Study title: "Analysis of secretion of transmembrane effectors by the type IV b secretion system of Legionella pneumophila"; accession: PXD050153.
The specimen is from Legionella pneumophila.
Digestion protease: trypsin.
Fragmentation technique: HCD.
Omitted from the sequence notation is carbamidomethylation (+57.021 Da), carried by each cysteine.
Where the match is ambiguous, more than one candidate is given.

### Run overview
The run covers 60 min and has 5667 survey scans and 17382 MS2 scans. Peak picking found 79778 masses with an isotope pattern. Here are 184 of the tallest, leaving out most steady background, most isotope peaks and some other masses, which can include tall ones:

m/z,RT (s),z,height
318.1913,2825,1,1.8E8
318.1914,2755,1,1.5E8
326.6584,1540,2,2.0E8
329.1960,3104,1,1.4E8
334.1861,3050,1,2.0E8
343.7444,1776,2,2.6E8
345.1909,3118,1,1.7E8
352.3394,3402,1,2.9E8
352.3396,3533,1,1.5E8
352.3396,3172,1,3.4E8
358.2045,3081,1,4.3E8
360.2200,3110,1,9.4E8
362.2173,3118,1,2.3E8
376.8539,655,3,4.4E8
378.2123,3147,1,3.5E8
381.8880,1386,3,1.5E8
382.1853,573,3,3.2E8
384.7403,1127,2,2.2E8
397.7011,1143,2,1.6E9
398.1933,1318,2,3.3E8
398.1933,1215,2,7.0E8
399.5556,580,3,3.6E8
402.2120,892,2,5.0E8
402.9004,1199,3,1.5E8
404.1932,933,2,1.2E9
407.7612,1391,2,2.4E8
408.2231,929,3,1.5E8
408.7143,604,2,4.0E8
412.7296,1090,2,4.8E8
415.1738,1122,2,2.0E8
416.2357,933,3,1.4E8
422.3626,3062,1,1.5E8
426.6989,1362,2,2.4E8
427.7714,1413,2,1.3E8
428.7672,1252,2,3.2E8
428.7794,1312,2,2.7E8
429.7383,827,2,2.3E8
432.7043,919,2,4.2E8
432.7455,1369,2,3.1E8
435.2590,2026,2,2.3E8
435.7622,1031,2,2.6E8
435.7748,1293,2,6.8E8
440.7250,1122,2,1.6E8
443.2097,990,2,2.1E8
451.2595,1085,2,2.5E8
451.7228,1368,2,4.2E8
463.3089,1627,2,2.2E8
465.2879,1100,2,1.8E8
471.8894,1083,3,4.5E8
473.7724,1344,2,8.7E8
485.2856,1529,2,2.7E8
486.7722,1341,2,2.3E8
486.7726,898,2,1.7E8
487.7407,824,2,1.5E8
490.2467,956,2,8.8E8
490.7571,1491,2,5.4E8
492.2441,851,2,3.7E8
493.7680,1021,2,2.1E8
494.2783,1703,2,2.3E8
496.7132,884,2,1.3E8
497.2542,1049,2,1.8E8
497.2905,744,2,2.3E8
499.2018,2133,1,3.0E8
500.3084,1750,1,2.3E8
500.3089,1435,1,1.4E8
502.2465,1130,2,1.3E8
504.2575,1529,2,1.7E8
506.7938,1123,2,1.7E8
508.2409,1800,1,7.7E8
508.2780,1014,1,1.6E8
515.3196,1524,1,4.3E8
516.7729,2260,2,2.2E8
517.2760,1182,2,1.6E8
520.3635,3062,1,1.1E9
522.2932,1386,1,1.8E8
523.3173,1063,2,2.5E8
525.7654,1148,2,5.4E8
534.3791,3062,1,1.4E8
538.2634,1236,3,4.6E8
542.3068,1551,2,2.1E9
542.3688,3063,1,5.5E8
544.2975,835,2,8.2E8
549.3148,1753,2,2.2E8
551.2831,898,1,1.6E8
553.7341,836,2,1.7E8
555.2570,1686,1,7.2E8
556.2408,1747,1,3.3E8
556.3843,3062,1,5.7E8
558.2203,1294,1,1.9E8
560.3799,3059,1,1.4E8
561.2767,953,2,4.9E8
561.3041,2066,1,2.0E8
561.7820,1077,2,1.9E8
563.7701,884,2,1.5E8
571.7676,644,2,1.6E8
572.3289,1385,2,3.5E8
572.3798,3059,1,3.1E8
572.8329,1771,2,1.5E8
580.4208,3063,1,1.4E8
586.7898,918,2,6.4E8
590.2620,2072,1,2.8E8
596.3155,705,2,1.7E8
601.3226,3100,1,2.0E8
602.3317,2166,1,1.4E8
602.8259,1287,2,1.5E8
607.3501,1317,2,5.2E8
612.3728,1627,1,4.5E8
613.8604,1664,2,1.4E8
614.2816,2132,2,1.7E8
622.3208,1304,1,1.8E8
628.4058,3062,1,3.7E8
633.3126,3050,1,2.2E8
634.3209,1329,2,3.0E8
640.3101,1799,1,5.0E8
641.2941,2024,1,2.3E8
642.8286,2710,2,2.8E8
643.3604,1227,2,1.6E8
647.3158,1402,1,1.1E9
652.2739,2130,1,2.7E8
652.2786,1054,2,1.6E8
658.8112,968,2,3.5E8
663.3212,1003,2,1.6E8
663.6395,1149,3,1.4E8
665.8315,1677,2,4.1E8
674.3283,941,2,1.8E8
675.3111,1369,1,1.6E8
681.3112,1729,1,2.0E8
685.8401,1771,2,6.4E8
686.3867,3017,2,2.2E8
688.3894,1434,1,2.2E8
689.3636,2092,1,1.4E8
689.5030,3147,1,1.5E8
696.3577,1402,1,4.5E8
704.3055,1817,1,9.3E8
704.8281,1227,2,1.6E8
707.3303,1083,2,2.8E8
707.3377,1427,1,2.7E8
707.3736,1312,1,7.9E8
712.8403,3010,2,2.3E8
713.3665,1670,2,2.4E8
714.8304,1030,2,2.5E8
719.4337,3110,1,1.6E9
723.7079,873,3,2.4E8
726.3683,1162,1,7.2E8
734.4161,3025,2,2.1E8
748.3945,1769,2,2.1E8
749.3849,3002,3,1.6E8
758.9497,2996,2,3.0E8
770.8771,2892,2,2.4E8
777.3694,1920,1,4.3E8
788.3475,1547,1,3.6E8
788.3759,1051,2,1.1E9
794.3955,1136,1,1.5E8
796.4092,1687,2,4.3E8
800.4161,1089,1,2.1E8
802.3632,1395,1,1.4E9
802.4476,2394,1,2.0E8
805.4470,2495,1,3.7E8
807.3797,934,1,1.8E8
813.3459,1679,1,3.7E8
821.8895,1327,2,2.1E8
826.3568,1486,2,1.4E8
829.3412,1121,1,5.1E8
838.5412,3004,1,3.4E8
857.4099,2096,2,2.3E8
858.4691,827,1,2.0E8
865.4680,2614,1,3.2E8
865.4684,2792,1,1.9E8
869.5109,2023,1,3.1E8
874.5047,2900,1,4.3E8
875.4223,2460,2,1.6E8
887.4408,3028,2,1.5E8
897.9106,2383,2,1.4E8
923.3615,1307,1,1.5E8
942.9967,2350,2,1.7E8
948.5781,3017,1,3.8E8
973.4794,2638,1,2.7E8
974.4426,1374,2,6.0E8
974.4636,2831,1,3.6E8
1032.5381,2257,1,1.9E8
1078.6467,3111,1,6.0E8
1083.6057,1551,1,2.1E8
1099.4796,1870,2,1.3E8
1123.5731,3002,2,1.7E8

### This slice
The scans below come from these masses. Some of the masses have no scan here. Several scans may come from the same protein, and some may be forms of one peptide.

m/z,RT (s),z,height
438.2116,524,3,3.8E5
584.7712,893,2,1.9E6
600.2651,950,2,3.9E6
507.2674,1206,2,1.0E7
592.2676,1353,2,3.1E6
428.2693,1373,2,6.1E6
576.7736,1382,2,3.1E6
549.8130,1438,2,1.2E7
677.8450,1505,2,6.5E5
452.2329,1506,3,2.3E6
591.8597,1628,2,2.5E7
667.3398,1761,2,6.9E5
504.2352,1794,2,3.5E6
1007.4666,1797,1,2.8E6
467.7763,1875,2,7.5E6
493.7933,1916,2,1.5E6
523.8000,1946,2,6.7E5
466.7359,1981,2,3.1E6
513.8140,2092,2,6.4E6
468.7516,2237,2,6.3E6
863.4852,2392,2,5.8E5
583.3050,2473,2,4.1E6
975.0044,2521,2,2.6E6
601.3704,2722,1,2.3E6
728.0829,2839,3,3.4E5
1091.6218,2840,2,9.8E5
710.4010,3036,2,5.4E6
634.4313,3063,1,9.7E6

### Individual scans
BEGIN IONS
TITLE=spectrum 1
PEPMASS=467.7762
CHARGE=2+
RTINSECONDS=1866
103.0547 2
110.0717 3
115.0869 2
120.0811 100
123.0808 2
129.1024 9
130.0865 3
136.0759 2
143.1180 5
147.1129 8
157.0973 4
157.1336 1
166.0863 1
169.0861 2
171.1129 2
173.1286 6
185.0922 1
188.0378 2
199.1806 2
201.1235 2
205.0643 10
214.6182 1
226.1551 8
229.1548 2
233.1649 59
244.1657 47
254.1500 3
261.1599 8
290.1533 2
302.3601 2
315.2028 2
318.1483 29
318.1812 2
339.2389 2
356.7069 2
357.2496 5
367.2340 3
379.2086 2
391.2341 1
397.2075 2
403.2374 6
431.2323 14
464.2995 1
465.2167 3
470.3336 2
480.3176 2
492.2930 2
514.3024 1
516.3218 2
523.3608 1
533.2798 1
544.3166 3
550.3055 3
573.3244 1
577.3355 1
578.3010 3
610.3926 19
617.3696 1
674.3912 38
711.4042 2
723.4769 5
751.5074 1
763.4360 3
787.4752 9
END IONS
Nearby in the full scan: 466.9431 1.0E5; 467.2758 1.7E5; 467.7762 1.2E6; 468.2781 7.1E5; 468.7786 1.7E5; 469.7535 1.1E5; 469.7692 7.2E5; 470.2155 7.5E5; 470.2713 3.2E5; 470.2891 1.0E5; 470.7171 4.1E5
Top hit: FLGM[Oxidation]IIPK [firm]
Peak annotations:
- 120.0811: immonium F
- 129.1024: y1-H2O
- 130.0865: y1-NH3
- 143.1180: int. LG-CO
- 147.1129: y1
- 171.1129: int. LG
- 205.0643: int. GM[Oxidation]
- 226.1551: y2-H2O
- 233.1649: a2
- 244.1657: y2
- 261.1599: b2
- 318.1483: int. LGM[Oxidation]
- 318.1812: b3
- 339.2389: y3-H2O
- 357.2496: y3
- 431.2323: int. LGM[Oxidation]I
- 465.2167: b4
- 470.3336: y4
- 514.3024: b5-CH4SO
- 550.3055: a5
- 578.3010: b5
- 610.3926: y6-CH4SO
- 617.3696: y5
- 674.3912: y6
- 723.4769: y7-CH4SO
- 787.4752: y7

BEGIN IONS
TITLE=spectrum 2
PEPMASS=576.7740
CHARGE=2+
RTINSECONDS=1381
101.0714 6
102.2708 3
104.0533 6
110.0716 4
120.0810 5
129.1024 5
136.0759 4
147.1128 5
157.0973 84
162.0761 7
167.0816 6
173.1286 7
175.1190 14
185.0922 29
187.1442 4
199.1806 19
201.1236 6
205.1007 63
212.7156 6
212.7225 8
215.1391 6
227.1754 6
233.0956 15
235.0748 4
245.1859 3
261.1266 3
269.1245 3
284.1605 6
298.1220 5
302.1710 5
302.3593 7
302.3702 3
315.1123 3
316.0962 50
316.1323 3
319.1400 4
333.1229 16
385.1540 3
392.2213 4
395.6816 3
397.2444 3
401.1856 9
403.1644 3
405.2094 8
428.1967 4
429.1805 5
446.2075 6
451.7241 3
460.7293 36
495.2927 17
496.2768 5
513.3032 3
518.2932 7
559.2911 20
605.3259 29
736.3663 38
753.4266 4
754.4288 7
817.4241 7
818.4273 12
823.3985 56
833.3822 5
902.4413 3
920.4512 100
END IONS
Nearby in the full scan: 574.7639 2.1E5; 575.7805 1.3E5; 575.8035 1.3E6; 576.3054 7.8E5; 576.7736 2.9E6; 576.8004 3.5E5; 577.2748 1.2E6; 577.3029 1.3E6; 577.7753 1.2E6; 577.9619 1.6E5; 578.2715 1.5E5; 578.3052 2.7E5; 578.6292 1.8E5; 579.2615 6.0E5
Top hit: TMPSMSITER [firm]
Peak annotations:
- 104.0533: immonium M
- 157.0973: int. PS-CO
- 167.0816: int. PS-H2O
- 173.1286: int. SI-CO
- 175.1190: y1
- 185.0922: int. PS
- 187.1442: int. IT-CO
- 201.1236: int. SI
- 205.1007: a2
- 215.1391: int. IT
- 233.0956: b2
- 284.1605: int. SIT-H2O
- 298.1220: int. MPS-H2O
- 302.1710: int. SIT
- 316.1323: int. MPS
- 403.1644: int. PSMS
- 405.2094: y3
- 451.7241: y8-H2O++
- 460.7293: y8++
- 518.2932: y4
- 605.3259: y5
- 736.3663: y6
- 823.3985: y7
- 902.4413: y8-H2O
- 920.4512: y8

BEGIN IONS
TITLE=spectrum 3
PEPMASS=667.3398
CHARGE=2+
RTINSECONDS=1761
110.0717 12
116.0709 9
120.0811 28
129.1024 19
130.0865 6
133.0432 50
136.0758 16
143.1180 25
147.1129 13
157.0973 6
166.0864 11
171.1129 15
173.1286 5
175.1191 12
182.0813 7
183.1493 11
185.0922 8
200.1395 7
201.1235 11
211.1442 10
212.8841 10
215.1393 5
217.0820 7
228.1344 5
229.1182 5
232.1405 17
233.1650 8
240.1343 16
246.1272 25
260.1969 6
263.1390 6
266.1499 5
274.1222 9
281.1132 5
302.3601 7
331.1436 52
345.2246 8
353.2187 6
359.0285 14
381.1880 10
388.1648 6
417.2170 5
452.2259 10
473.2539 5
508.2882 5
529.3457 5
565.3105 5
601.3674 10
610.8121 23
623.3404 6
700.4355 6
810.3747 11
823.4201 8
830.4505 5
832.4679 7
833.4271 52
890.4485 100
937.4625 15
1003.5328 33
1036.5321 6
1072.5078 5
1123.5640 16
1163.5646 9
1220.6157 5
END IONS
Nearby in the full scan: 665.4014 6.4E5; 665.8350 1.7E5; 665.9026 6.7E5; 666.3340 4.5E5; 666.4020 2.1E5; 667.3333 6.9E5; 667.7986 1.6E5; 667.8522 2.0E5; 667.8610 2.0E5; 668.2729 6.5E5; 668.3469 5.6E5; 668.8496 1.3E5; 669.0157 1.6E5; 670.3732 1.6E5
Top hit: GICLGPNNYIGR [firm]
Peak annotations:
- 133.0432: immonium C(cam)
- 136.0758: immonium Y
- 143.1180: a2
- 171.1129: b2
- 175.1191: y1
- 232.1405: y2
- 246.1272: int. IC-CO
- 274.1222: int. IC
- 331.1436: b3
- 345.2246: y3
- 417.2170: y7++
- 508.2882: y4
- 833.4271: y7
- 890.4485: y8
- 1003.5328: y9
- 1163.5646: y10

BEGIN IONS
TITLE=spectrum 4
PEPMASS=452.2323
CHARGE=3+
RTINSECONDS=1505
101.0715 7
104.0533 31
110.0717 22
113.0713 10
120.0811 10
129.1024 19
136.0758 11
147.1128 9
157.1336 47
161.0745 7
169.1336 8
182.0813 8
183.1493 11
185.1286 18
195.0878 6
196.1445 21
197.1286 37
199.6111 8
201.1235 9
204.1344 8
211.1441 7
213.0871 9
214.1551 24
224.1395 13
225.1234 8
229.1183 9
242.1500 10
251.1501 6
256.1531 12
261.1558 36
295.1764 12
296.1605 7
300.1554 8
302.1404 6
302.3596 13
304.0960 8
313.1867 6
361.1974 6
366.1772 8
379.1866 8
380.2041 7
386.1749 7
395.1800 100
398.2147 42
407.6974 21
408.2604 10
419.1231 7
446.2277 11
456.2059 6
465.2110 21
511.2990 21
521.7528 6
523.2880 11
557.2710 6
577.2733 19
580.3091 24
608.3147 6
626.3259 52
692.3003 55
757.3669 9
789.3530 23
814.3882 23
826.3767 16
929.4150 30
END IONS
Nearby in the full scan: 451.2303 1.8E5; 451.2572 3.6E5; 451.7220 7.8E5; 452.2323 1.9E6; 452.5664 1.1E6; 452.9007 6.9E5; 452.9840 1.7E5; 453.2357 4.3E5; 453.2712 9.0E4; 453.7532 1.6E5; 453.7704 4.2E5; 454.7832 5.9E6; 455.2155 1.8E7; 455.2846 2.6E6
Top hit: QLALDGMDIHGGK [firm]
Peak annotations:
- 101.0715: a1
- 104.0533: immonium M
- 110.0717: immonium H
- 129.1024: y1-H2O
- 147.1128: y1
- 157.1336: int. LA-CO
- 185.1286: int. LA
- 195.0878: int. HG
- 199.6111: y4++
- 201.1235: int. LD-CO
- 204.1344: y2
- 214.1551: a2
- 224.1395: b2-H2O
- 225.1234: b2-NH3
- 229.1183: int. LD
- 242.1500: b2
- 251.1501: int. IH
- 256.1531: y5++
- 261.1558: y3
- 295.1764: b3-H2O
- 296.1605: b3-NH3
- 300.1554: int. ALD
- 304.0960: int. DGM
- 313.1867: b3
- 366.1772: int. DIH
- 379.1866: y7++
- 380.2041: y4-H2O
- 398.2147: y4
- 407.6974: y8++
- 408.2604: b4-H2O
- 419.1231: int. DGMD
- 446.2277: precursor-H2O+++
- 456.2059: y9-H2O++
- 465.2110: y9++
- 511.2990: y5
- 521.7528: y10++
- 523.2880: b5-H2O
- 557.2710: y11++
- 580.3091: b6-H2O
- 608.3147: y6-H2O
- 626.3259: y6
- 757.3669: y7
- 814.3882: y8
- 826.3767: b8-H2O
- 929.4150: y9

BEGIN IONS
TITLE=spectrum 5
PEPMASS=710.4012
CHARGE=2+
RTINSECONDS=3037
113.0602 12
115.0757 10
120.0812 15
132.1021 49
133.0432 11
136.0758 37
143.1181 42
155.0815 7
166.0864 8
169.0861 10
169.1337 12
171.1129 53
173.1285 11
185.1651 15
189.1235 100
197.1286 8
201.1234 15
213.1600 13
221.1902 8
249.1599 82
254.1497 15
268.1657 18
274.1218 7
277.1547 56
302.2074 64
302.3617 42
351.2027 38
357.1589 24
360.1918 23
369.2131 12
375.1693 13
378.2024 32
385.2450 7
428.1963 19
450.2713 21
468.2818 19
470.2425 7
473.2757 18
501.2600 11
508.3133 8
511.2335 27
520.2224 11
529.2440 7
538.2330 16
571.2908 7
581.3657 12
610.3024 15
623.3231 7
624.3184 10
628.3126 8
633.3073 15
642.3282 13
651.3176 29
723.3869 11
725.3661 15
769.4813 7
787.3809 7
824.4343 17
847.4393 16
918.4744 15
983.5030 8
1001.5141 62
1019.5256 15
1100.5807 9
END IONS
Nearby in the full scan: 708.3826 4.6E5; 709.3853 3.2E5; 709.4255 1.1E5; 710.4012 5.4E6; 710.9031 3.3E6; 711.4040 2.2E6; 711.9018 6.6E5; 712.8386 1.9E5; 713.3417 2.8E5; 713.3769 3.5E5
Top hit: YITLCPVATVIGL [firm]
Peak annotations:
- 132.1021: y1
- 133.0432: immonium C(cam)
- 136.0758: immonium Y
- 169.1337: int. PV-CO
- 171.1129: y2-H2O
- 173.1285: int. TV-CO
- 185.1651: int. VI-CO
- 189.1235: y2
- 197.1286: int. PV
- 201.1234: int. TV
- 213.1600: int. VI
- 249.1599: a2
- 268.1657: int. PVA
- 274.1218: int. LC
- 277.1547: b2
- 302.2074: y3
- 357.1589: int. CPV
- 360.1918: b3-H2O
- 369.2131: int. PVAT
- 375.1693: int. TLC
- 378.2024: b3
- 385.2450: int. ATVI
- 428.1963: int. CPVA
- 468.2818: int. PVATV
- 470.2425: int. LCPV
- 473.2757: b4-H2O
- 581.3657: int. PVATVI
- 623.3231: a5
- 633.3073: b5-H2O
- 651.3176: b5
- 769.4813: y8
- 847.4393: b7
- 918.4744: b8
- 1001.5141: b9-H2O
- 1019.5256: b9
- 1100.5807: b10-H2O

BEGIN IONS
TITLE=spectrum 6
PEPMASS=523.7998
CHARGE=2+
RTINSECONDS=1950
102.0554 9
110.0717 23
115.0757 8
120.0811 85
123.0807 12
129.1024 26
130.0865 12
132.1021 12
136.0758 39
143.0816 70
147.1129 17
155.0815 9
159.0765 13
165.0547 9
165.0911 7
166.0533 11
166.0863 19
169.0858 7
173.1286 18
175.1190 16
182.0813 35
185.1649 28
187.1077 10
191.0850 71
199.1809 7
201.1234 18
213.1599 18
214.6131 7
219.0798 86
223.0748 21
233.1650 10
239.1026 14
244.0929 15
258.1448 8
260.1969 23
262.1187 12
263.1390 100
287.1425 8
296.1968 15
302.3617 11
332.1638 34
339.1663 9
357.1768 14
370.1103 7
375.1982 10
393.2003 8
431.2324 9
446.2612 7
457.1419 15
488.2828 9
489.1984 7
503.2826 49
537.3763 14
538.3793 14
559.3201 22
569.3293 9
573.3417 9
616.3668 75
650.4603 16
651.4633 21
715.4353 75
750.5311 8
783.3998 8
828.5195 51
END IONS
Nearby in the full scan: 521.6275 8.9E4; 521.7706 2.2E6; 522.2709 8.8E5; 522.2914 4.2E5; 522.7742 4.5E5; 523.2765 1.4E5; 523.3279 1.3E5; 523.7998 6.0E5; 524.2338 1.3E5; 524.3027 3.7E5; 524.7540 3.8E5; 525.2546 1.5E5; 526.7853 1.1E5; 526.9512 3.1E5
Top hit: SMIVLGGELK [firm]
Peak annotations:
- 102.0554: immonium E
- 129.1024: y1-H2O
- 130.0865: y1-NH3
- 147.1129: y1
- 191.0850: a2
- 219.0798: b2
- 244.0929: int. GGE
- 260.1969: y2
- 332.1638: b3
- 357.1768: int. LGGE
- 431.2324: b4
- 446.2612: y4
- 503.2826: y5
- 616.3668: y6
- 715.4353: y7
- 828.5195: y8

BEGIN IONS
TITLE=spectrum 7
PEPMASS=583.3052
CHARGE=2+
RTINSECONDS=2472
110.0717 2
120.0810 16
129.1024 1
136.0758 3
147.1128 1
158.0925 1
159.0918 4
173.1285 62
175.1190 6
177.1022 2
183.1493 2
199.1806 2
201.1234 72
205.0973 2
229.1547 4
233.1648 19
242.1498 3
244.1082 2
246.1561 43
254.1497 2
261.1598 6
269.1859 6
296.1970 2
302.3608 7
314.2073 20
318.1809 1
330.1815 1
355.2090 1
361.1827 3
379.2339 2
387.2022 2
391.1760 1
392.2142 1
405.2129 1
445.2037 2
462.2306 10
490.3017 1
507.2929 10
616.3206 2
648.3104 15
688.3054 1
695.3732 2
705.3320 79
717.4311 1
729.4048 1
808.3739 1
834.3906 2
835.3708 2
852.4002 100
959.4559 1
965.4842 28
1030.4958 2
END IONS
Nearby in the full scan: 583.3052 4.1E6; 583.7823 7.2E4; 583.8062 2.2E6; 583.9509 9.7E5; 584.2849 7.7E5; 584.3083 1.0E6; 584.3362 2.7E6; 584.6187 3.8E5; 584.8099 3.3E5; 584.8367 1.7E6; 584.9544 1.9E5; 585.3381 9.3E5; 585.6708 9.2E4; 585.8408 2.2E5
Top hit: SLIFGWTDAR [firm]
Peak annotations:
- 120.0810: immonium F
- 158.0925: y1-NH3
- 159.0918: immonium W
- 173.1285: a2
- 175.1190: y1
- 177.1022: int. FG-CO
- 201.1234: b2
- 205.0973: int. FG
- 233.1648: int. IF-CO
- 244.1082: int. GW
- 246.1561: y2
- 261.1598: int. IF
- 296.1970: b3-H2O
- 314.2073: b3
- 318.1809: int. IFG
- 361.1827: y3
- 391.1760: int. FGW
- 445.2037: y4-NH3
- 462.2306: y4
- 648.3104: y5
- 688.3054: y6-NH3
- 705.3320: y6
- 834.3906: y7-H2O
- 835.3708: y7-NH3
- 852.4002: y7
- 965.4842: y8

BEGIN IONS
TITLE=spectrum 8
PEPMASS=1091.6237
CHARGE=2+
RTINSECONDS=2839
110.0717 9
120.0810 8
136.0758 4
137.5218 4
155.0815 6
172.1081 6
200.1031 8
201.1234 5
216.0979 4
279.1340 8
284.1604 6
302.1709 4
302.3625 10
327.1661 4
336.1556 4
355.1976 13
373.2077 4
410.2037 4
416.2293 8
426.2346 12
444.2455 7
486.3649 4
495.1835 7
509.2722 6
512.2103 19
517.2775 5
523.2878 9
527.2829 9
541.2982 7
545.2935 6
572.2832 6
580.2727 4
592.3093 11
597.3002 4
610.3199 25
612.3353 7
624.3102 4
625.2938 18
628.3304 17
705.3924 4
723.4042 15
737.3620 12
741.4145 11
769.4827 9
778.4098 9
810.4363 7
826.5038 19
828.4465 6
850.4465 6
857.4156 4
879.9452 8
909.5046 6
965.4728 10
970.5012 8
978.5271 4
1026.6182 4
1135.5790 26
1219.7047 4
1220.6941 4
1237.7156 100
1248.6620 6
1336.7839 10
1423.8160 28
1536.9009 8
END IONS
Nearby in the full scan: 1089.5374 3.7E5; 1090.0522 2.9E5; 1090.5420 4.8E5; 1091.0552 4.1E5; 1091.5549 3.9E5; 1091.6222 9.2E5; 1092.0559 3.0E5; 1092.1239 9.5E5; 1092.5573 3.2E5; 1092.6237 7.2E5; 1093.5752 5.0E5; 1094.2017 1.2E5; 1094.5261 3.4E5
Top hit: SITAATTISVPNSLGPGELLLK [firm]
Peak annotations:
- 155.0815: int. GP
- 201.1234: b2
- 284.1604: b3-H2O
- 302.1709: b3
- 355.1976: b4-H2O
- 373.2077: b4
- 426.2346: b5-H2O
- 444.2455: b5
- 486.3649: y4
- 527.2829: b6-H2O
- 545.2935: b6
- 628.3304: b7-H2O
- 741.4145: b8-H2O
- 769.4827: y7
- 826.5038: y8
- 828.4465: b9-H2O
- 1026.6182: y10
- 1219.7047: y12-H2O
- 1220.6941: y12-NH3
- 1237.7156: y12
- 1336.7839: y13
- 1423.8160: y14
- 1536.9009: y15

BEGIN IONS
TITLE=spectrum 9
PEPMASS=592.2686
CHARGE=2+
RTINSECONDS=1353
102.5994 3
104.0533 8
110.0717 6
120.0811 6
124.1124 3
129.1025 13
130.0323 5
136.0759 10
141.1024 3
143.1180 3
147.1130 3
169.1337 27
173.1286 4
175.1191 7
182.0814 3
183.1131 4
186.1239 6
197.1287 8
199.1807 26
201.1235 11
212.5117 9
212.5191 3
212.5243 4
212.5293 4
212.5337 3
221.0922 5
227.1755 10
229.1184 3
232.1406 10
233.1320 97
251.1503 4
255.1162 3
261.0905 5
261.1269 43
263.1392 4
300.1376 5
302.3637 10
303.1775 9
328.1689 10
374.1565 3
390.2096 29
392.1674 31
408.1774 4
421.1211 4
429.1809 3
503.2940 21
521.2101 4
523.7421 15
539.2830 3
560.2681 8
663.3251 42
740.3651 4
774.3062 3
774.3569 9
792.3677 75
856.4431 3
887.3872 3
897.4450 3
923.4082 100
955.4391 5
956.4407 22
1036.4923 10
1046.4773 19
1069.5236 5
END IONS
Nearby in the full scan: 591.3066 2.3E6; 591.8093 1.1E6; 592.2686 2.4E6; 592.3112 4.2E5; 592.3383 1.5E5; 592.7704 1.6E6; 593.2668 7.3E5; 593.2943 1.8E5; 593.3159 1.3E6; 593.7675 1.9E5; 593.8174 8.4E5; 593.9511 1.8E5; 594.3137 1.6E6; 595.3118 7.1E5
Top hit: M[Oxidation]LMECLSAGR [firm]
Peak annotations:
- 104.0533: immonium M
- 173.1286: int. LS-CO
- 175.1191: y1
- 183.1131: int. LS-H2O
- 197.1287: b2-CH4SO
- 201.1235: int. LS
- 232.1406: y2
- 233.1320: a2
- 261.0905: int. ME
- 261.1269: b2
- 303.1775: y3
- 328.1689: b3-CH4SO
- 374.1565: b3-H2O
- 390.2096: y4
- 392.1674: b3
- 421.1211: int. MEC
- 503.2940: y5
- 521.2101: b4
- 560.2681: precursor-CH4SO++
- 663.3251: y6
- 774.3569: y7-H2O
- 792.3677: y7
- 923.4082: y8
- 1036.4923: y9

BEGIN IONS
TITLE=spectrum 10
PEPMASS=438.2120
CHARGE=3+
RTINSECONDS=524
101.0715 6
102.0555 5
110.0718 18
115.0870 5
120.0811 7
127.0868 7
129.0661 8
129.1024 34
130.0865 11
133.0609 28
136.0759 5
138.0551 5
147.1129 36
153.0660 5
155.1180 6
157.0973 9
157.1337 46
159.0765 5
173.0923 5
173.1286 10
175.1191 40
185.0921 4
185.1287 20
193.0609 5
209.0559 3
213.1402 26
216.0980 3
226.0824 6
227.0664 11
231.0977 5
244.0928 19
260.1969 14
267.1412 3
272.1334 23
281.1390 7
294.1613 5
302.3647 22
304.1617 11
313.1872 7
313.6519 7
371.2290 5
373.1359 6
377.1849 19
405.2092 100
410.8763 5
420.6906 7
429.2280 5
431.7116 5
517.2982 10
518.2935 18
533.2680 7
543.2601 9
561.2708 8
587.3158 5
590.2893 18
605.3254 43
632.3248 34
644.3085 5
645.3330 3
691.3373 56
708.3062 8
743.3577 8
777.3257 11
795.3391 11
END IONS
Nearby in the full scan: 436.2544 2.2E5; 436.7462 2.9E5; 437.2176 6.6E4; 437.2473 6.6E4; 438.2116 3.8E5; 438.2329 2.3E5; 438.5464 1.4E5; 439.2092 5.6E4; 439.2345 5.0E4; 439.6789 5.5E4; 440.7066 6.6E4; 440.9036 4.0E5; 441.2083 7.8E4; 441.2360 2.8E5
Against scan 2, this peptide measures about 160.08 Da heavier. Recurring here: scan 2's y1, y3, y4 and y5.
Top hit: KTM[Oxidation]PSM[Oxidation]SITER [firm]
Peak annotations:
- 102.0555: immonium E
- 175.1191: y1
- 272.1334: b5-H2O++
- 281.1390: b5++
- 294.1613: y5-H2O++
- 304.1617: y2
- 313.1872: b3-CH4SO
- 377.1849: b3
- 405.2092: y3
- 518.2935: y4
- 543.2601: b5-H2O
- 561.2708: b5
- 587.3158: y5-H2O
- 605.3254: y5
- 644.3085: b6-CH4SO
- 708.3062: b6
- 777.3257: b7-H2O
- 795.3391: b7

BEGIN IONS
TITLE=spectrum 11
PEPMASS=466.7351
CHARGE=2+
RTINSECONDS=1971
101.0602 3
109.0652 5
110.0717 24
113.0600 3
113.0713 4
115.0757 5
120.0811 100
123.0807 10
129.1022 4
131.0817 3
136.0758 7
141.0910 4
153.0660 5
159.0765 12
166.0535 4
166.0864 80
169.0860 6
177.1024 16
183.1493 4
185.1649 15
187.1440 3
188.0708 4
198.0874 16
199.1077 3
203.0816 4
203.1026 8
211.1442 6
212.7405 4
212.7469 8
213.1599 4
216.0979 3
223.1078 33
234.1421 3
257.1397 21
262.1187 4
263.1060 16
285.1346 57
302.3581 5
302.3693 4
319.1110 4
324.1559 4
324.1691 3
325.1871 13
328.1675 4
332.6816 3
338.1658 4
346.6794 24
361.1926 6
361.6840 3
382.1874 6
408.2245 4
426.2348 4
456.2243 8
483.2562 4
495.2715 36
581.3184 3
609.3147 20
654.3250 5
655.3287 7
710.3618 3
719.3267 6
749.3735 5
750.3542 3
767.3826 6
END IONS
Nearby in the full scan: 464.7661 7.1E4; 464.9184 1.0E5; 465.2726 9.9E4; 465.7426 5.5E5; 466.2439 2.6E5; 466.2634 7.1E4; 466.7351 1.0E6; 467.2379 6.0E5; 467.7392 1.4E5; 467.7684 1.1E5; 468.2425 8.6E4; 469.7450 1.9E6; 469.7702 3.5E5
Top hit: HFPLNTGF [firm]
Peak annotations:
- 110.0717: immonium H
- 120.0811: immonium F
- 131.0817: int. TG-CO
- 159.0765: int. TG
- 166.0864: y1
- 183.1493: int. PL-CO
- 198.0874: int. NT-H2O
- 211.1442: int. PL
- 216.0979: int. NT
- 223.1078: y2
- 257.1397: a2
- 285.1346: b2
- 324.1559: y3
- 325.1871: int. PLN
- 346.6794: b6-H2O++
- 382.1874: b3
- 426.2348: int. PLNT
- 483.2562: int. PLNTG
- 495.2715: b4
- 581.3184: a5
- 609.3147: b5
- 710.3618: b6
- 749.3735: b7-H2O
- 750.3542: b7-NH3
- 767.3826: b7

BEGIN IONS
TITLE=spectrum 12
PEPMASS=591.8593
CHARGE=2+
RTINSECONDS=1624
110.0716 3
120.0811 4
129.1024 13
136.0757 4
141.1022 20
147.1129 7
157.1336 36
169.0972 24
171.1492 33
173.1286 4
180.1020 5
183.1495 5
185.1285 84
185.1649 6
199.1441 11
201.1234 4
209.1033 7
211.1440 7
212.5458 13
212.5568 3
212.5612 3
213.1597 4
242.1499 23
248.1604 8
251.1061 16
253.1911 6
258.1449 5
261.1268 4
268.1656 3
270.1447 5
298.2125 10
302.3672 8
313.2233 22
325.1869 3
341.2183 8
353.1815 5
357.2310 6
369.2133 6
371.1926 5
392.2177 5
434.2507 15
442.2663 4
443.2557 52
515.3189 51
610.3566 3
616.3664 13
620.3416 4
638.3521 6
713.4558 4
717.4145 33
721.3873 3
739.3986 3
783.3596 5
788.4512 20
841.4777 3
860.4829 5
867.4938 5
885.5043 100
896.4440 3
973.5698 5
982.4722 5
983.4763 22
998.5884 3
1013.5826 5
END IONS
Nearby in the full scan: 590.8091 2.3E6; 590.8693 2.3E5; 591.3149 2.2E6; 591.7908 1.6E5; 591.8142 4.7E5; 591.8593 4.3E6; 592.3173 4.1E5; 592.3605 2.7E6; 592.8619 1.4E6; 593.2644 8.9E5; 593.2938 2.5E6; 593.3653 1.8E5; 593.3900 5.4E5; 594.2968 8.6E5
Top hit: ALIPATTPGITK [firm]
Peak annotations:
- 129.1024: y1-H2O
- 141.1022: int. PA-CO
- 147.1129: y1
- 157.1336: a2
- 169.0972: int. PA
- 183.1495: int. IP-CO
- 185.1285: b2
- 211.1440: int. IP
- 248.1604: y2
- 268.1656: int. PGI
- 270.1447: int. PAT
- 298.2125: b3
- 369.2133: int. TPGI
- 371.1926: int. PATT
- 434.2507: y9-H2O++
- 443.2557: y9++
- 515.3189: y5
- 616.3664: y6
- 717.4145: y7
- 788.4512: y8
- 867.4938: y9-H2O
- 885.5043: y9
- 998.5884: y10

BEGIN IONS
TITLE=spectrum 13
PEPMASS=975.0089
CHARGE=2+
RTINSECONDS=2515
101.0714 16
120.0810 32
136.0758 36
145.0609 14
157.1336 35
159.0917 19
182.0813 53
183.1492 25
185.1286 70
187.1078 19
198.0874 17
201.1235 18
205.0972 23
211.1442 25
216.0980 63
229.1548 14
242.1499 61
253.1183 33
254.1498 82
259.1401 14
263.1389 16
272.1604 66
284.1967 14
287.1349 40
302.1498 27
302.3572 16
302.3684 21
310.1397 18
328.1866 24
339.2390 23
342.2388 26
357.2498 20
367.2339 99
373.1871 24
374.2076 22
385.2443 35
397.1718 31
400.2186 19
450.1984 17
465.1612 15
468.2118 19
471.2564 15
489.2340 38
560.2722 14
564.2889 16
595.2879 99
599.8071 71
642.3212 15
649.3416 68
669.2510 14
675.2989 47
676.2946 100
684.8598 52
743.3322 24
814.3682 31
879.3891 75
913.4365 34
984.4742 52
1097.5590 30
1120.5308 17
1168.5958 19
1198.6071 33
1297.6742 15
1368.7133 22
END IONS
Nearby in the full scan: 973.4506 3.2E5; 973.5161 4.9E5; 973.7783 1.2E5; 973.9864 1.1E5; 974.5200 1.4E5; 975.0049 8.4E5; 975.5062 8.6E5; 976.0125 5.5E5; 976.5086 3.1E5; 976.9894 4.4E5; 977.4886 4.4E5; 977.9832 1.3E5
Top hit: AISLPSSASGGAQAVALASGAY [firm]
Peak annotations:
- 101.0714: immonium Q
- 136.0758: immonium Y
- 157.1336: a2
- 182.0813: y1
- 185.1286: b2
- 198.0874: int. ASG-H2O
- 216.0980: int. ASG
- 242.1499: int. AVA
- 253.1183: y2
- 254.1498: b3-H2O
- 272.1604: b3
- 284.1967: int. VAL
- 287.1349: int. ASGA
- 310.1397: y3
- 357.2498: a4
- 367.2339: b4-H2O
- 385.2443: b4
- 397.1718: y4
- 450.1984: y5-H2O
- 468.2118: y5
- 1198.6071: b14
- 1297.6742: b15
- 1368.7133: b16

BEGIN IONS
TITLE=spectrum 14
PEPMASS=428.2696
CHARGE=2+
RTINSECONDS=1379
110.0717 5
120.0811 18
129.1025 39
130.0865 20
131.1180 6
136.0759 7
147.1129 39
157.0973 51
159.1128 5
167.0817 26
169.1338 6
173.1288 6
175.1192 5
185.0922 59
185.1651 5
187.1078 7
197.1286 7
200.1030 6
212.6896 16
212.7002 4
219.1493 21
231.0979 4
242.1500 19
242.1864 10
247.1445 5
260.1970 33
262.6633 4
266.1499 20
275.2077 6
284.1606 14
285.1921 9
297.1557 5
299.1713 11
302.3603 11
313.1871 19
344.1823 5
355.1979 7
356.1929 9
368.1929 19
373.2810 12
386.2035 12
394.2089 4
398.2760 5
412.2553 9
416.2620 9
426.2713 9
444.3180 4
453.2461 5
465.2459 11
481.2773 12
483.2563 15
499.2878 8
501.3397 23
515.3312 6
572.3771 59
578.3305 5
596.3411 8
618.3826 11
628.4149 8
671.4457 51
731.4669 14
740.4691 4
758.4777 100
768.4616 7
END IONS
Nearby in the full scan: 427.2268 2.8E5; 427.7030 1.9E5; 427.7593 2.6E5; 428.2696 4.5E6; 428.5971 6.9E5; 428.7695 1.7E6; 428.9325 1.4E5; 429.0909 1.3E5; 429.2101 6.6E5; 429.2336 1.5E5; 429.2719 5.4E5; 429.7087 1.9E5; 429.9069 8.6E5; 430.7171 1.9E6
Top hit: PSVAGAILK [firm]
Peak annotations:
- 129.1025: y1-H2O
- 130.0865: y1-NH3
- 147.1129: y1
- 157.0973: a2
- 159.1128: int. SV-CO
- 167.0817: b2-H2O
- 185.0922: b2
- 187.1078: int. SV
- 200.1030: int. AGA
- 242.1500: int. GAI
- 242.1864: y2-H2O
- 260.1970: y2
- 266.1499: b3-H2O
- 284.1606: b3
- 299.1713: int. VAGA
- 313.1871: int. AGAI
- 355.1979: b4
- 373.2810: y3
- 394.2089: b5-H2O
- 444.3180: y4
- 465.2459: b6-H2O
- 483.2563: b6
- 501.3397: y5
- 572.3771: y6
- 578.3305: b7-H2O
- 596.3411: b7
- 671.4457: y7
- 740.4691: y8-H2O
- 758.4777: y8

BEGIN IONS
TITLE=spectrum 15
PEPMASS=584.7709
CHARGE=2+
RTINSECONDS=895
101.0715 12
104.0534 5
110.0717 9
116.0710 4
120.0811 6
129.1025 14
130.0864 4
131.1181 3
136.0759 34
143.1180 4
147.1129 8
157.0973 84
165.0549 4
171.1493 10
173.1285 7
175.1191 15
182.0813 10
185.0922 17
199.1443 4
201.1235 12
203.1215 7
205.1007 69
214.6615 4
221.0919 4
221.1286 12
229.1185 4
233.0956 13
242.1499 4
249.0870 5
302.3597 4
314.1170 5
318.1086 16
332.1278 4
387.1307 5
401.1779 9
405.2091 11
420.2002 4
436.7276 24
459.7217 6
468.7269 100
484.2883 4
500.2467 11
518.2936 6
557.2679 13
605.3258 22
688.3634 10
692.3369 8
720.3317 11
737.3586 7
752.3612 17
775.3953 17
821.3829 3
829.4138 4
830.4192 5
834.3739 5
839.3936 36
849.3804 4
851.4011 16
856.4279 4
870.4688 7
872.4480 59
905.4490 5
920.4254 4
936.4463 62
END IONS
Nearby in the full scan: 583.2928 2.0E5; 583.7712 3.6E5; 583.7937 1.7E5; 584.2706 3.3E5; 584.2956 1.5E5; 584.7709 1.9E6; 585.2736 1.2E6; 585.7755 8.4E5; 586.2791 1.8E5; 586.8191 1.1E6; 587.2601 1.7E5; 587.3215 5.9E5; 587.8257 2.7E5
Relative to scan 2, this peptide measures about 15.99 Da heavier. The peaks in common include scan 2's b2, y1, y3, y4 and y5. Shifted by that mass, divided by the ion's charge: that scan's y6 to 752.3612, y7 to 839.3936, y8 to 936.4463, y8++ to 468.7269.
Top hit: TMPSM[Oxidation]SITER [firm]
Peak annotations:
- 104.0534: immonium M
- 157.0973: int. PS-CO
- 173.1285: int. SI-CO
- 175.1191: y1
- 185.0922: int. PS
- 201.1235: int. SI
- 205.1007: a2
- 233.0956: b2
- 314.1170: int. PSM[Oxidation]-H2O
- 332.1278: int. PSM[Oxidation]
- 405.2091: y3
- 420.2002: y7++
- 436.7276: y8-CH4SO++
- 459.7217: y8-H2O++
- 468.7269: y8++
- 518.2936: y4
- 605.3258: y5
- 688.3634: y6-CH4SO
- 752.3612: y6
- 775.3953: y7-CH4SO
- 821.3829: y7-H2O
- 839.3936: y7
- 872.4480: y8-CH4SO
- 936.4463: y8

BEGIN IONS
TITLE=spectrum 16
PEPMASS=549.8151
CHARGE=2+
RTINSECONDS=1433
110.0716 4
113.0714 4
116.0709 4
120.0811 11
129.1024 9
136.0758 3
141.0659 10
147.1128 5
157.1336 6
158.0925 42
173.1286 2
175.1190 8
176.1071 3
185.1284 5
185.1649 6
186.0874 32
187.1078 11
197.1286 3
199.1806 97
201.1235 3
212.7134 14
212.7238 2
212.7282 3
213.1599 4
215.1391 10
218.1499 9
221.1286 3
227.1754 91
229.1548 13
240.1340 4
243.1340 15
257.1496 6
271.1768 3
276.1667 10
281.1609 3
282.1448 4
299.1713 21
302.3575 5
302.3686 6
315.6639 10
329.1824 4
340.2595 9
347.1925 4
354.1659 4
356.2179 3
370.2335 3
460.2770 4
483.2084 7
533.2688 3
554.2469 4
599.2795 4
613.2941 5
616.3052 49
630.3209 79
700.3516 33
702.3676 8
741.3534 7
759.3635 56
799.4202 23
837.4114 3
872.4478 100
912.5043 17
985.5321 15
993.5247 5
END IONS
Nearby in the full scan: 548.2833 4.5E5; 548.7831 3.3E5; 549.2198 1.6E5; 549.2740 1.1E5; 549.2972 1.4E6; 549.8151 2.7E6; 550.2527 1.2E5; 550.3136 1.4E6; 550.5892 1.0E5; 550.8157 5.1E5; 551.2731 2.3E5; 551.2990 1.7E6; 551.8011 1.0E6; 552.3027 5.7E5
Top hit: ILIEPNE[Methyl]TR [good]
Peak annotations:
- 158.0925: y1-NH3
- 175.1190: y1
- 199.1806: a2
- 215.1391: int. IE-CO
- 227.1754: b2
- 243.1340: int. IE
- 276.1667: y2
- 315.6639: y5++
- 340.2595: b3
- 356.2179: int. LIE
- 533.2688: y4
- 613.2941: y5-NH3
- 630.3209: y5
- 741.3534: y6-H2O
- 759.3635: y6
- 872.4478: y7
- 985.5321: y8

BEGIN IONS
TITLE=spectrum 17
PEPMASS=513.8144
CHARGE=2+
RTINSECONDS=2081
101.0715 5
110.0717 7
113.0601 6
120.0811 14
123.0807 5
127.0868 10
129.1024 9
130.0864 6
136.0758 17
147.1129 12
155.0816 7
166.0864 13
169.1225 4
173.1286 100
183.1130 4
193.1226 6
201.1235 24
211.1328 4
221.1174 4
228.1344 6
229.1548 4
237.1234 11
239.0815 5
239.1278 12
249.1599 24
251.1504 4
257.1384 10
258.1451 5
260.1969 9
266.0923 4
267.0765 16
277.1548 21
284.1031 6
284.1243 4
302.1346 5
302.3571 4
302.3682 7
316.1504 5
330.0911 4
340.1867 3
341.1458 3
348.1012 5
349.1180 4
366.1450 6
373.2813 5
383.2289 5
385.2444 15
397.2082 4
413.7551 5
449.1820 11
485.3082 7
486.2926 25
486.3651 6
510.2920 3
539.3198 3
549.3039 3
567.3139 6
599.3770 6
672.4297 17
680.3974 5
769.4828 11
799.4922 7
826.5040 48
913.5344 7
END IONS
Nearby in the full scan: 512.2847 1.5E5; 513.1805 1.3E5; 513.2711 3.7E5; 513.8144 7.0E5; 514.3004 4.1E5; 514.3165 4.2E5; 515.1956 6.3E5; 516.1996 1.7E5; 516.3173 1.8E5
Relative to scan 8, the neutral mass is about 1155.62 Da lighter. Recurring here: that scan's b2, y4, y7 and y8.
Top hit: SLGPGELLLK [firm]
Peak annotations:
- 127.0868: int. GP-CO
- 129.1024: y1-H2O
- 130.0864: y1-NH3
- 147.1129: y1
- 155.0816: int. GP
- 173.1286: a2
- 183.1130: b2-H2O
- 201.1235: b2
- 258.1451: b3
- 260.1969: y2
- 284.1243: int. PGE
- 341.1458: int. GPGE
- 373.2813: y3
- 385.2444: y7++
- 397.2082: int. PGEL
- 413.7551: y8++
- 486.3651: y4
- 510.2920: int. PGELL
- 672.4297: y6
- 769.4828: y7
- 826.5040: y8

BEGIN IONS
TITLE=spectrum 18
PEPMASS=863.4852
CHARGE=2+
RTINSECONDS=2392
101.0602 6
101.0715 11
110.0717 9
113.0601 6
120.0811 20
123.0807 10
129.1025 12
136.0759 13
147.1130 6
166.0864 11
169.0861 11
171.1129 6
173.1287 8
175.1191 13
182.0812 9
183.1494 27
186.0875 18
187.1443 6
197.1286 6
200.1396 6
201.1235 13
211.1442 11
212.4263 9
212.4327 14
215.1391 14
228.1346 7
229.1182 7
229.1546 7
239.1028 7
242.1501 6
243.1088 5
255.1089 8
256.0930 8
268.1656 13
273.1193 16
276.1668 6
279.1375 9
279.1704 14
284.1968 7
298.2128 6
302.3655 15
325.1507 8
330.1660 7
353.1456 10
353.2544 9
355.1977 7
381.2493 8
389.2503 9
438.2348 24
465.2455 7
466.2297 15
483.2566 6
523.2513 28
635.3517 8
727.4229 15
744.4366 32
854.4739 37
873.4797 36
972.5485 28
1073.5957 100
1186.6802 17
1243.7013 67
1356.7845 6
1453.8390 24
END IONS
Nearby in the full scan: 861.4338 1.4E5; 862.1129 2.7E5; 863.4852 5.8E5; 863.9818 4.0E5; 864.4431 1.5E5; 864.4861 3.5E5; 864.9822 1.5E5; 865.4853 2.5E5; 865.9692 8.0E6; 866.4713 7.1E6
Top hit: QGSPIGITVEGANILTR [good]
Peak annotations:
- 101.0715: a1
- 171.1129: int. IG
- 173.1287: int. TV-CO
- 175.1191: y1
- 183.1494: int. PI-CO
- 186.0875: b2
- 187.1443: int. IT-CO
- 197.1286: int. IT-H2O
- 200.1396: int. NI-CO
- 201.1235: int. TV
- 211.1442: int. PI
- 215.1391: int. IT
- 228.1346: int. NI
- 229.1182: int. VE
- 243.1088: int. GAN
- 255.1089: b3-H2O
- 256.0930: b3-NH3
- 268.1656: int. PIG
- 273.1193: b3
- 276.1668: y2
- 284.1968: int. IGI
- 330.1660: int. TVE
- 353.1456: b4-NH3
- 355.1977: int. GSPI
- 381.2493: int. PIGI
- 389.2503: y3
- 465.2455: b5-H2O
- 466.2297: b5-NH3
- 483.2566: b5
- 523.2513: b6-NH3
- 635.3517: b7-H2O
- 727.4229: y14++
- 744.4366: y7
- 854.4739: precursor-H2O++
- 873.4797: y8
- 972.5485: y9
- 1073.5957: y10
- 1186.6802: y11
- 1243.7013: y12
- 1356.7845: y13
- 1453.8390: y14

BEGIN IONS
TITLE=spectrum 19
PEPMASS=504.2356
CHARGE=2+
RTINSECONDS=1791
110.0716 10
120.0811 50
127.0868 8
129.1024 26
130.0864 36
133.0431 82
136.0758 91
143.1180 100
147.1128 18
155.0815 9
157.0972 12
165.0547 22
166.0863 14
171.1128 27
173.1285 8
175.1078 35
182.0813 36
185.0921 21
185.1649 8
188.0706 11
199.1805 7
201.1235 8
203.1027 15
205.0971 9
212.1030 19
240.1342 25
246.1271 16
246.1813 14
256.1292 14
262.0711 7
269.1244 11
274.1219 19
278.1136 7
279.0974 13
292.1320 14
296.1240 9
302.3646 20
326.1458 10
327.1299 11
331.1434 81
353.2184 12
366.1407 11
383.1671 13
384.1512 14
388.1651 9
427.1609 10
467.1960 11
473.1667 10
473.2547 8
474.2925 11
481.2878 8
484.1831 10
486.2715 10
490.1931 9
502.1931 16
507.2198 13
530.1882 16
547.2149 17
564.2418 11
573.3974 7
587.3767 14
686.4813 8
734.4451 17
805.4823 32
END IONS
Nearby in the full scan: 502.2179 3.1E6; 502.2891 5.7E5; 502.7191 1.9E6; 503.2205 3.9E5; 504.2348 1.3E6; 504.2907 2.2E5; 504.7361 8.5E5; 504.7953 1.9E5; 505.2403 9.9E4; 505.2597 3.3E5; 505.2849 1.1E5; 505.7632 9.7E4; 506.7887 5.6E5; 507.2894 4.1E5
Against scan 3, this peptide measures about 326.21 Da lighter. Recurring here: that scan's b2 and b3. Shifted by that mass: that scan's y4 to 182.0813 (y1 here), y7 to 507.2198 (y4 here), y8 to 564.2418 (y5 here).
Top hit: GICLGPNNY [firm]
Peak annotations:
- 133.0431: immonium C(cam)
- 136.0758: immonium Y
- 143.1180: a2
- 171.1128: b2
- 182.0813: y1
- 269.1244: int. GPN
- 278.1136: y2-H2O
- 279.0974: y2-NH3
- 296.1240: y2
- 326.1458: int. PNN
- 331.1434: b3
- 383.1671: int. GPNN
- 490.1931: y4-NH3
- 507.2198: y4
- 547.2149: y5-NH3
- 564.2418: y5

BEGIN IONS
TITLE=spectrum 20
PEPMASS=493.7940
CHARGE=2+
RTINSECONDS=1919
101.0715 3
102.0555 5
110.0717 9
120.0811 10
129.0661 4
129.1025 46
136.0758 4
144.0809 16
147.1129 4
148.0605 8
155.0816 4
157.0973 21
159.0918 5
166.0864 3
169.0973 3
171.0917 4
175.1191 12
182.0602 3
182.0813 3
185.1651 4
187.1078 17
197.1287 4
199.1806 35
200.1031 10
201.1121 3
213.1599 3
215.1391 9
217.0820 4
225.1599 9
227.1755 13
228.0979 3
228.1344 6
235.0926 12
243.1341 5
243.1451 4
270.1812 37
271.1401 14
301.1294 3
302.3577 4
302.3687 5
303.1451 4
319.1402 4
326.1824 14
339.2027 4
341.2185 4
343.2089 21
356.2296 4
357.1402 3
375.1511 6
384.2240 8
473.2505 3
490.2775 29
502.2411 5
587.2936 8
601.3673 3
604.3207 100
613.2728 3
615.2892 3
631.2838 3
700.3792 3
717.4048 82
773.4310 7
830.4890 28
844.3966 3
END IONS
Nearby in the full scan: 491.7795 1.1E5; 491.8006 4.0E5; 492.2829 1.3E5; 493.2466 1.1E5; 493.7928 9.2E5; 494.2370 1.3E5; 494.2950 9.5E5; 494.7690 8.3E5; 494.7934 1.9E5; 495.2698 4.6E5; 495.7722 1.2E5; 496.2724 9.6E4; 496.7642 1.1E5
Top hit: GVIINFPAR [firm]
Peak annotations:
- 120.0811: immonium F
- 129.1025: a2
- 157.0973: b2
- 169.0973: int. PA
- 175.1191: y1
- 185.1651: int. VI-CO
- 199.1806: int. II-CO
- 213.1599: int. VI
- 227.1755: int. II
- 228.1344: int. IN
- 270.1812: b3
- 326.1824: y3-NH3
- 341.2185: int. IIN
- 343.2089: y3
- 473.2505: y4-NH3
- 490.2775: y4
- 587.2936: y5-NH3
- 604.3207: y5
- 700.3792: y6-NH3
- 717.4048: y6
- 830.4890: y7

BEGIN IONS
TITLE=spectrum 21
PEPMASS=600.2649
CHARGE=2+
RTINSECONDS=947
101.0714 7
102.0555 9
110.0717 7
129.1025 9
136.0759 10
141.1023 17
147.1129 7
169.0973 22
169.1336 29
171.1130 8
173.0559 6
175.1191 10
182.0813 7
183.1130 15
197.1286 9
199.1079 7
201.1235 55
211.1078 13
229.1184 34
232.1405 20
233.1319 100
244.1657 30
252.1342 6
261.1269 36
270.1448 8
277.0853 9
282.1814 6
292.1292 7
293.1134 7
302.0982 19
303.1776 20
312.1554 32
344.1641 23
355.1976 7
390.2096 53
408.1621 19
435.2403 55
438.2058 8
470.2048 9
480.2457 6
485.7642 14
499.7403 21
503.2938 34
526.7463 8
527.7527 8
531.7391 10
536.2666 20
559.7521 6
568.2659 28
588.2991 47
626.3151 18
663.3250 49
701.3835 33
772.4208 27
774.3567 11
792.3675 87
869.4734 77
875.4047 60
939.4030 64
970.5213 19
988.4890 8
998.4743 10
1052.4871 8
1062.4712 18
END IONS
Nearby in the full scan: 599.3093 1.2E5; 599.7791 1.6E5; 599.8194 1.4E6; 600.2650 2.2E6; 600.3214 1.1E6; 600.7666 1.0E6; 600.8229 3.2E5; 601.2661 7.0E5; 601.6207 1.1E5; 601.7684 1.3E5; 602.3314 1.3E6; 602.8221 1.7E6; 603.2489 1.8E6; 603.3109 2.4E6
Compared with scan 9, the neutral mass is about 15.99 Da heavier. Shared peaks include scan 9's b2, y1, y2, y3, y4, y5, y6 and y7. Shifted by that mass: that scan's b3 to 408.1621, y8 to 939.4030, y9 to 1052.4871.
Top hit: M[Oxidation]LM[Oxidation]ECLSAGR [firm]
Peak annotations:
- 102.0555: immonium E
- 175.1191: y1
- 197.1286: b2-CH4SO
- 232.1405: y2
- 233.1319: a2
- 261.1269: b2
- 303.1776: y3
- 344.1641: b3-CH4SO
- 390.2096: y4
- 408.1621: b3
- 438.2058: y8-CH4SO++
- 470.2048: y8++
- 503.2938: y5
- 526.7463: y9++
- 568.2659: precursor-CH4SO++
- 663.3250: y6
- 774.3567: y7-H2O
- 792.3675: y7
- 875.4047: y8-CH4SO
- 939.4030: y8
- 988.4890: y9-CH4SO
- 1052.4871: y9

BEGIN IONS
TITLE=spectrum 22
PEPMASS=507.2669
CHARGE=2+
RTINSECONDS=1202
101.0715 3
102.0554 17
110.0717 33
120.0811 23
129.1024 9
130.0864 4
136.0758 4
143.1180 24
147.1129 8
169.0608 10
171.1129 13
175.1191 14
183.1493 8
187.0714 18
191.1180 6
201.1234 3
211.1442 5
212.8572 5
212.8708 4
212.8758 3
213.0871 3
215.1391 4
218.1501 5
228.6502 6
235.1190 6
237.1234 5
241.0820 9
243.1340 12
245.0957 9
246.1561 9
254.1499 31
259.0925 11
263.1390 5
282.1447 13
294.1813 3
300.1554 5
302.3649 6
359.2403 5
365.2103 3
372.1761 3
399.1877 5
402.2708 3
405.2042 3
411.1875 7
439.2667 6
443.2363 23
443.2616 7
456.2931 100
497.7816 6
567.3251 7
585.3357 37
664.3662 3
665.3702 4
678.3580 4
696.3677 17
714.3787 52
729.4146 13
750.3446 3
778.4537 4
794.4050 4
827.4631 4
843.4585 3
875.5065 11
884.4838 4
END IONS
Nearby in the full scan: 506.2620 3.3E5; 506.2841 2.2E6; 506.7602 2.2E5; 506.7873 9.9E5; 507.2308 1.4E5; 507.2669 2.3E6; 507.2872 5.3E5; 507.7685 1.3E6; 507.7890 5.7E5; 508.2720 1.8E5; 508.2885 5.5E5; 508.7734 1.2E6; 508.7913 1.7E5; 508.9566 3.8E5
Top hit: EGIEEPLAR [firm]
Peak annotations:
- 102.0554: a1
- 143.1180: int. GI-CO
- 169.0608: b2-H2O
- 171.1129: int. GI
- 175.1191: y1
- 183.1493: int. PL-CO
- 187.0714: b2
- 211.1442: int. PL
- 215.1391: int. IE-CO
- 228.6502: y4++
- 241.0820: int. EE-H2O
- 243.1340: int. IE
- 246.1561: y2
- 259.0925: int. EE
- 282.1447: b3-H2O
- 300.1554: b3
- 359.2403: y3
- 372.1761: int. IEE
- 411.1875: b4-H2O
- 439.2667: y4-NH3
- 456.2931: y4
- 567.3251: y5-H2O
- 585.3357: y5
- 696.3677: y6-H2O
- 714.3787: y6
- 827.4631: y7
- 884.4838: y8

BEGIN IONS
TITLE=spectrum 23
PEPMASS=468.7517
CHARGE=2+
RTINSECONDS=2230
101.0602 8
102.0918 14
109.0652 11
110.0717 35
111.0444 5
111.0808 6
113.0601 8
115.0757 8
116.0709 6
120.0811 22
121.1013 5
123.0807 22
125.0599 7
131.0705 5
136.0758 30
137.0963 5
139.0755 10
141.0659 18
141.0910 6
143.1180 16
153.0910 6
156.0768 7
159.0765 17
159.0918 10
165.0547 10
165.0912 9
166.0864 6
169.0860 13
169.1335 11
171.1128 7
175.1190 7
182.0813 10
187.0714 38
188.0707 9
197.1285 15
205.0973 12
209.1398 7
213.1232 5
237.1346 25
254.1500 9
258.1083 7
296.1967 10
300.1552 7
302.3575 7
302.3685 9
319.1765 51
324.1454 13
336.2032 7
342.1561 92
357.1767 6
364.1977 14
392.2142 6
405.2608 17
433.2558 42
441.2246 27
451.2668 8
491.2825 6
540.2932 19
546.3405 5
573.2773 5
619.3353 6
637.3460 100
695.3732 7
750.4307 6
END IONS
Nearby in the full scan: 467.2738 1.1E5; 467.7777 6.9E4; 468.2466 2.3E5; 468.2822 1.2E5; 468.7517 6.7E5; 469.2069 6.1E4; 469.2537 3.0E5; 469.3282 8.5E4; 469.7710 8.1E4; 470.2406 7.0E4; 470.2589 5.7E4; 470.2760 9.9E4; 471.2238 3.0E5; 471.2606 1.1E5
Top hit: ADLPVVHW [firm]
Peak annotations:
- 110.0717: immonium H
- 159.0765: a2
- 159.0918: immonium W
- 169.1335: int. PV-CO
- 187.0714: b2
- 197.1285: int. PV
- 205.0973: y1
- 209.1398: int. VH-CO
- 237.1346: int. VH
- 296.1967: int. PVV
- 300.1552: b3
- 319.1765: y5++
- 324.1454: y2-H2O
- 336.2032: int. VVH
- 342.1561: y2
- 433.2558: int. PVVH
- 441.2246: y3
- 540.2932: y4
- 637.3460: y5
- 750.4307: y6

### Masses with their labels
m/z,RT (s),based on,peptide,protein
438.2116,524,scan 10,KTM[Oxidation]PSM[Oxidation]SITER,Acyl-coenzyme A dehydrogenase (A0AAN5PXL8)
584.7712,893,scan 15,TMPSM[Oxidation]SITER,Acyl-coenzyme A dehydrogenase (A0AAN5PXL8)
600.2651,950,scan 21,M[Oxidation]LM[Oxidation]ECLSAGR,Acyl-coenzyme A dehydrogenase (A0AAN5PXL8)
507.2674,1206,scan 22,EGIEEPLAR,Acyl-coenzyme A dehydrogenase (A0AAN5PXL8)
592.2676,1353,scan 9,M[Oxidation]LMECLSAGR,Acyl-coenzyme A dehydrogenase (A0AAN5PXL8)
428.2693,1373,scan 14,PSVAGAILK,Acyl-coenzyme A dehydrogenase (A0AAN5PXL8)
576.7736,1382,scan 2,TMPSMSITER,Acyl-coenzyme A dehydrogenase (A0AAN5PXL8)
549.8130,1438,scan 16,ILIEPNE[Methyl]TR,Acyl-coenzyme A dehydrogenase (A0AAN5PXL8)
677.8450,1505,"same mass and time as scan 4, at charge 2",QLALDGMDIHGGK,Acyl-coenzyme A dehydrogenase (A0AAN5PXL8)
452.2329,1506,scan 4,QLALDGMDIHGGK,Acyl-coenzyme A dehydrogenase (A0AAN5PXL8)
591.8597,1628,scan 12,ALIPATTPGITK,Acyl-coenzyme A dehydrogenase (A0AAN5PXL8)
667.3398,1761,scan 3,GICLGPNNYIGR,Acyl-coenzyme A dehydrogenase (A0AAN5PXL8)
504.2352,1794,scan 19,GICLGPNNY,Acyl-coenzyme A dehydrogenase (A0AAN5PXL8)
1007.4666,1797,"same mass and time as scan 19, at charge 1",GICLGPNNY,Acyl-coenzyme A dehydrogenase (A0AAN5PXL8)
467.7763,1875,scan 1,FLGM[Oxidation]IIPK,Acyl-coenzyme A dehydrogenase (A0AAN5PXL8)
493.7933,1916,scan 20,GVIINFPAR,Acyl-coenzyme A dehydrogenase (A0AAN5PXL8)
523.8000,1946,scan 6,SMIVLGGELK,Acyl-coenzyme A dehydrogenase (A0AAN5PXL8)
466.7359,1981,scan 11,HFPLNTGF,Acyl-coenzyme A dehydrogenase (A0AAN5PXL8)
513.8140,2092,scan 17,SLGPGELLLK,Acyl-coenzyme A dehydrogenase (A0AAN5PXL8)
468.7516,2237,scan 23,ADLPVVHW,Acyl-coenzyme A dehydrogenase (A0AAN5PXL8)
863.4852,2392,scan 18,QGSPIGITVEGANILTR,Acyl-coenzyme A dehydrogenase (A0AAN5PXL8)
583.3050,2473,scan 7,SLIFGWTDAR,Acyl-coenzyme A dehydrogenase (A0AAN5PXL8)
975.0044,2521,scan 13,AISLPSSASGGAQAVALASGAY,Acyl-coenzyme A dehydrogenase (A0AAN5PXL8)
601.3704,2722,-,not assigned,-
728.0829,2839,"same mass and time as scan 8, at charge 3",SITAATTISVPNSLGPGELLLK,Acyl-coenzyme A dehydrogenase (A0AAN5PXL8)
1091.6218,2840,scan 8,SITAATTISVPNSLGPGELLLK,Acyl-coenzyme A dehydrogenase (A0AAN5PXL8)
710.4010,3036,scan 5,YITLCPVATVIGL,Acyl-coenzyme A dehydrogenase (A0AAN5PXL8)
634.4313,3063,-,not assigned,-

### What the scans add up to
- Scans 1, 2, 3, 4, 5, 6, 7, 8, 9, 10, 11, 12, 13, 14, 15, 16, 17, 18, 19, 20, 21, 22 and 23: 21 peptides of Acyl-coenzyme A dehydrogenase (JBK99_01050, A0AAN5PXL8). These scans cover residues 82-92, 168-175, 198-219, 283-295, 317-328, 332-339, 369-400, 415-423, 448-456, 465-489, 492-508, 557-566, 596-605, 639-646, 661-669 and 700-708 of its 828 residues.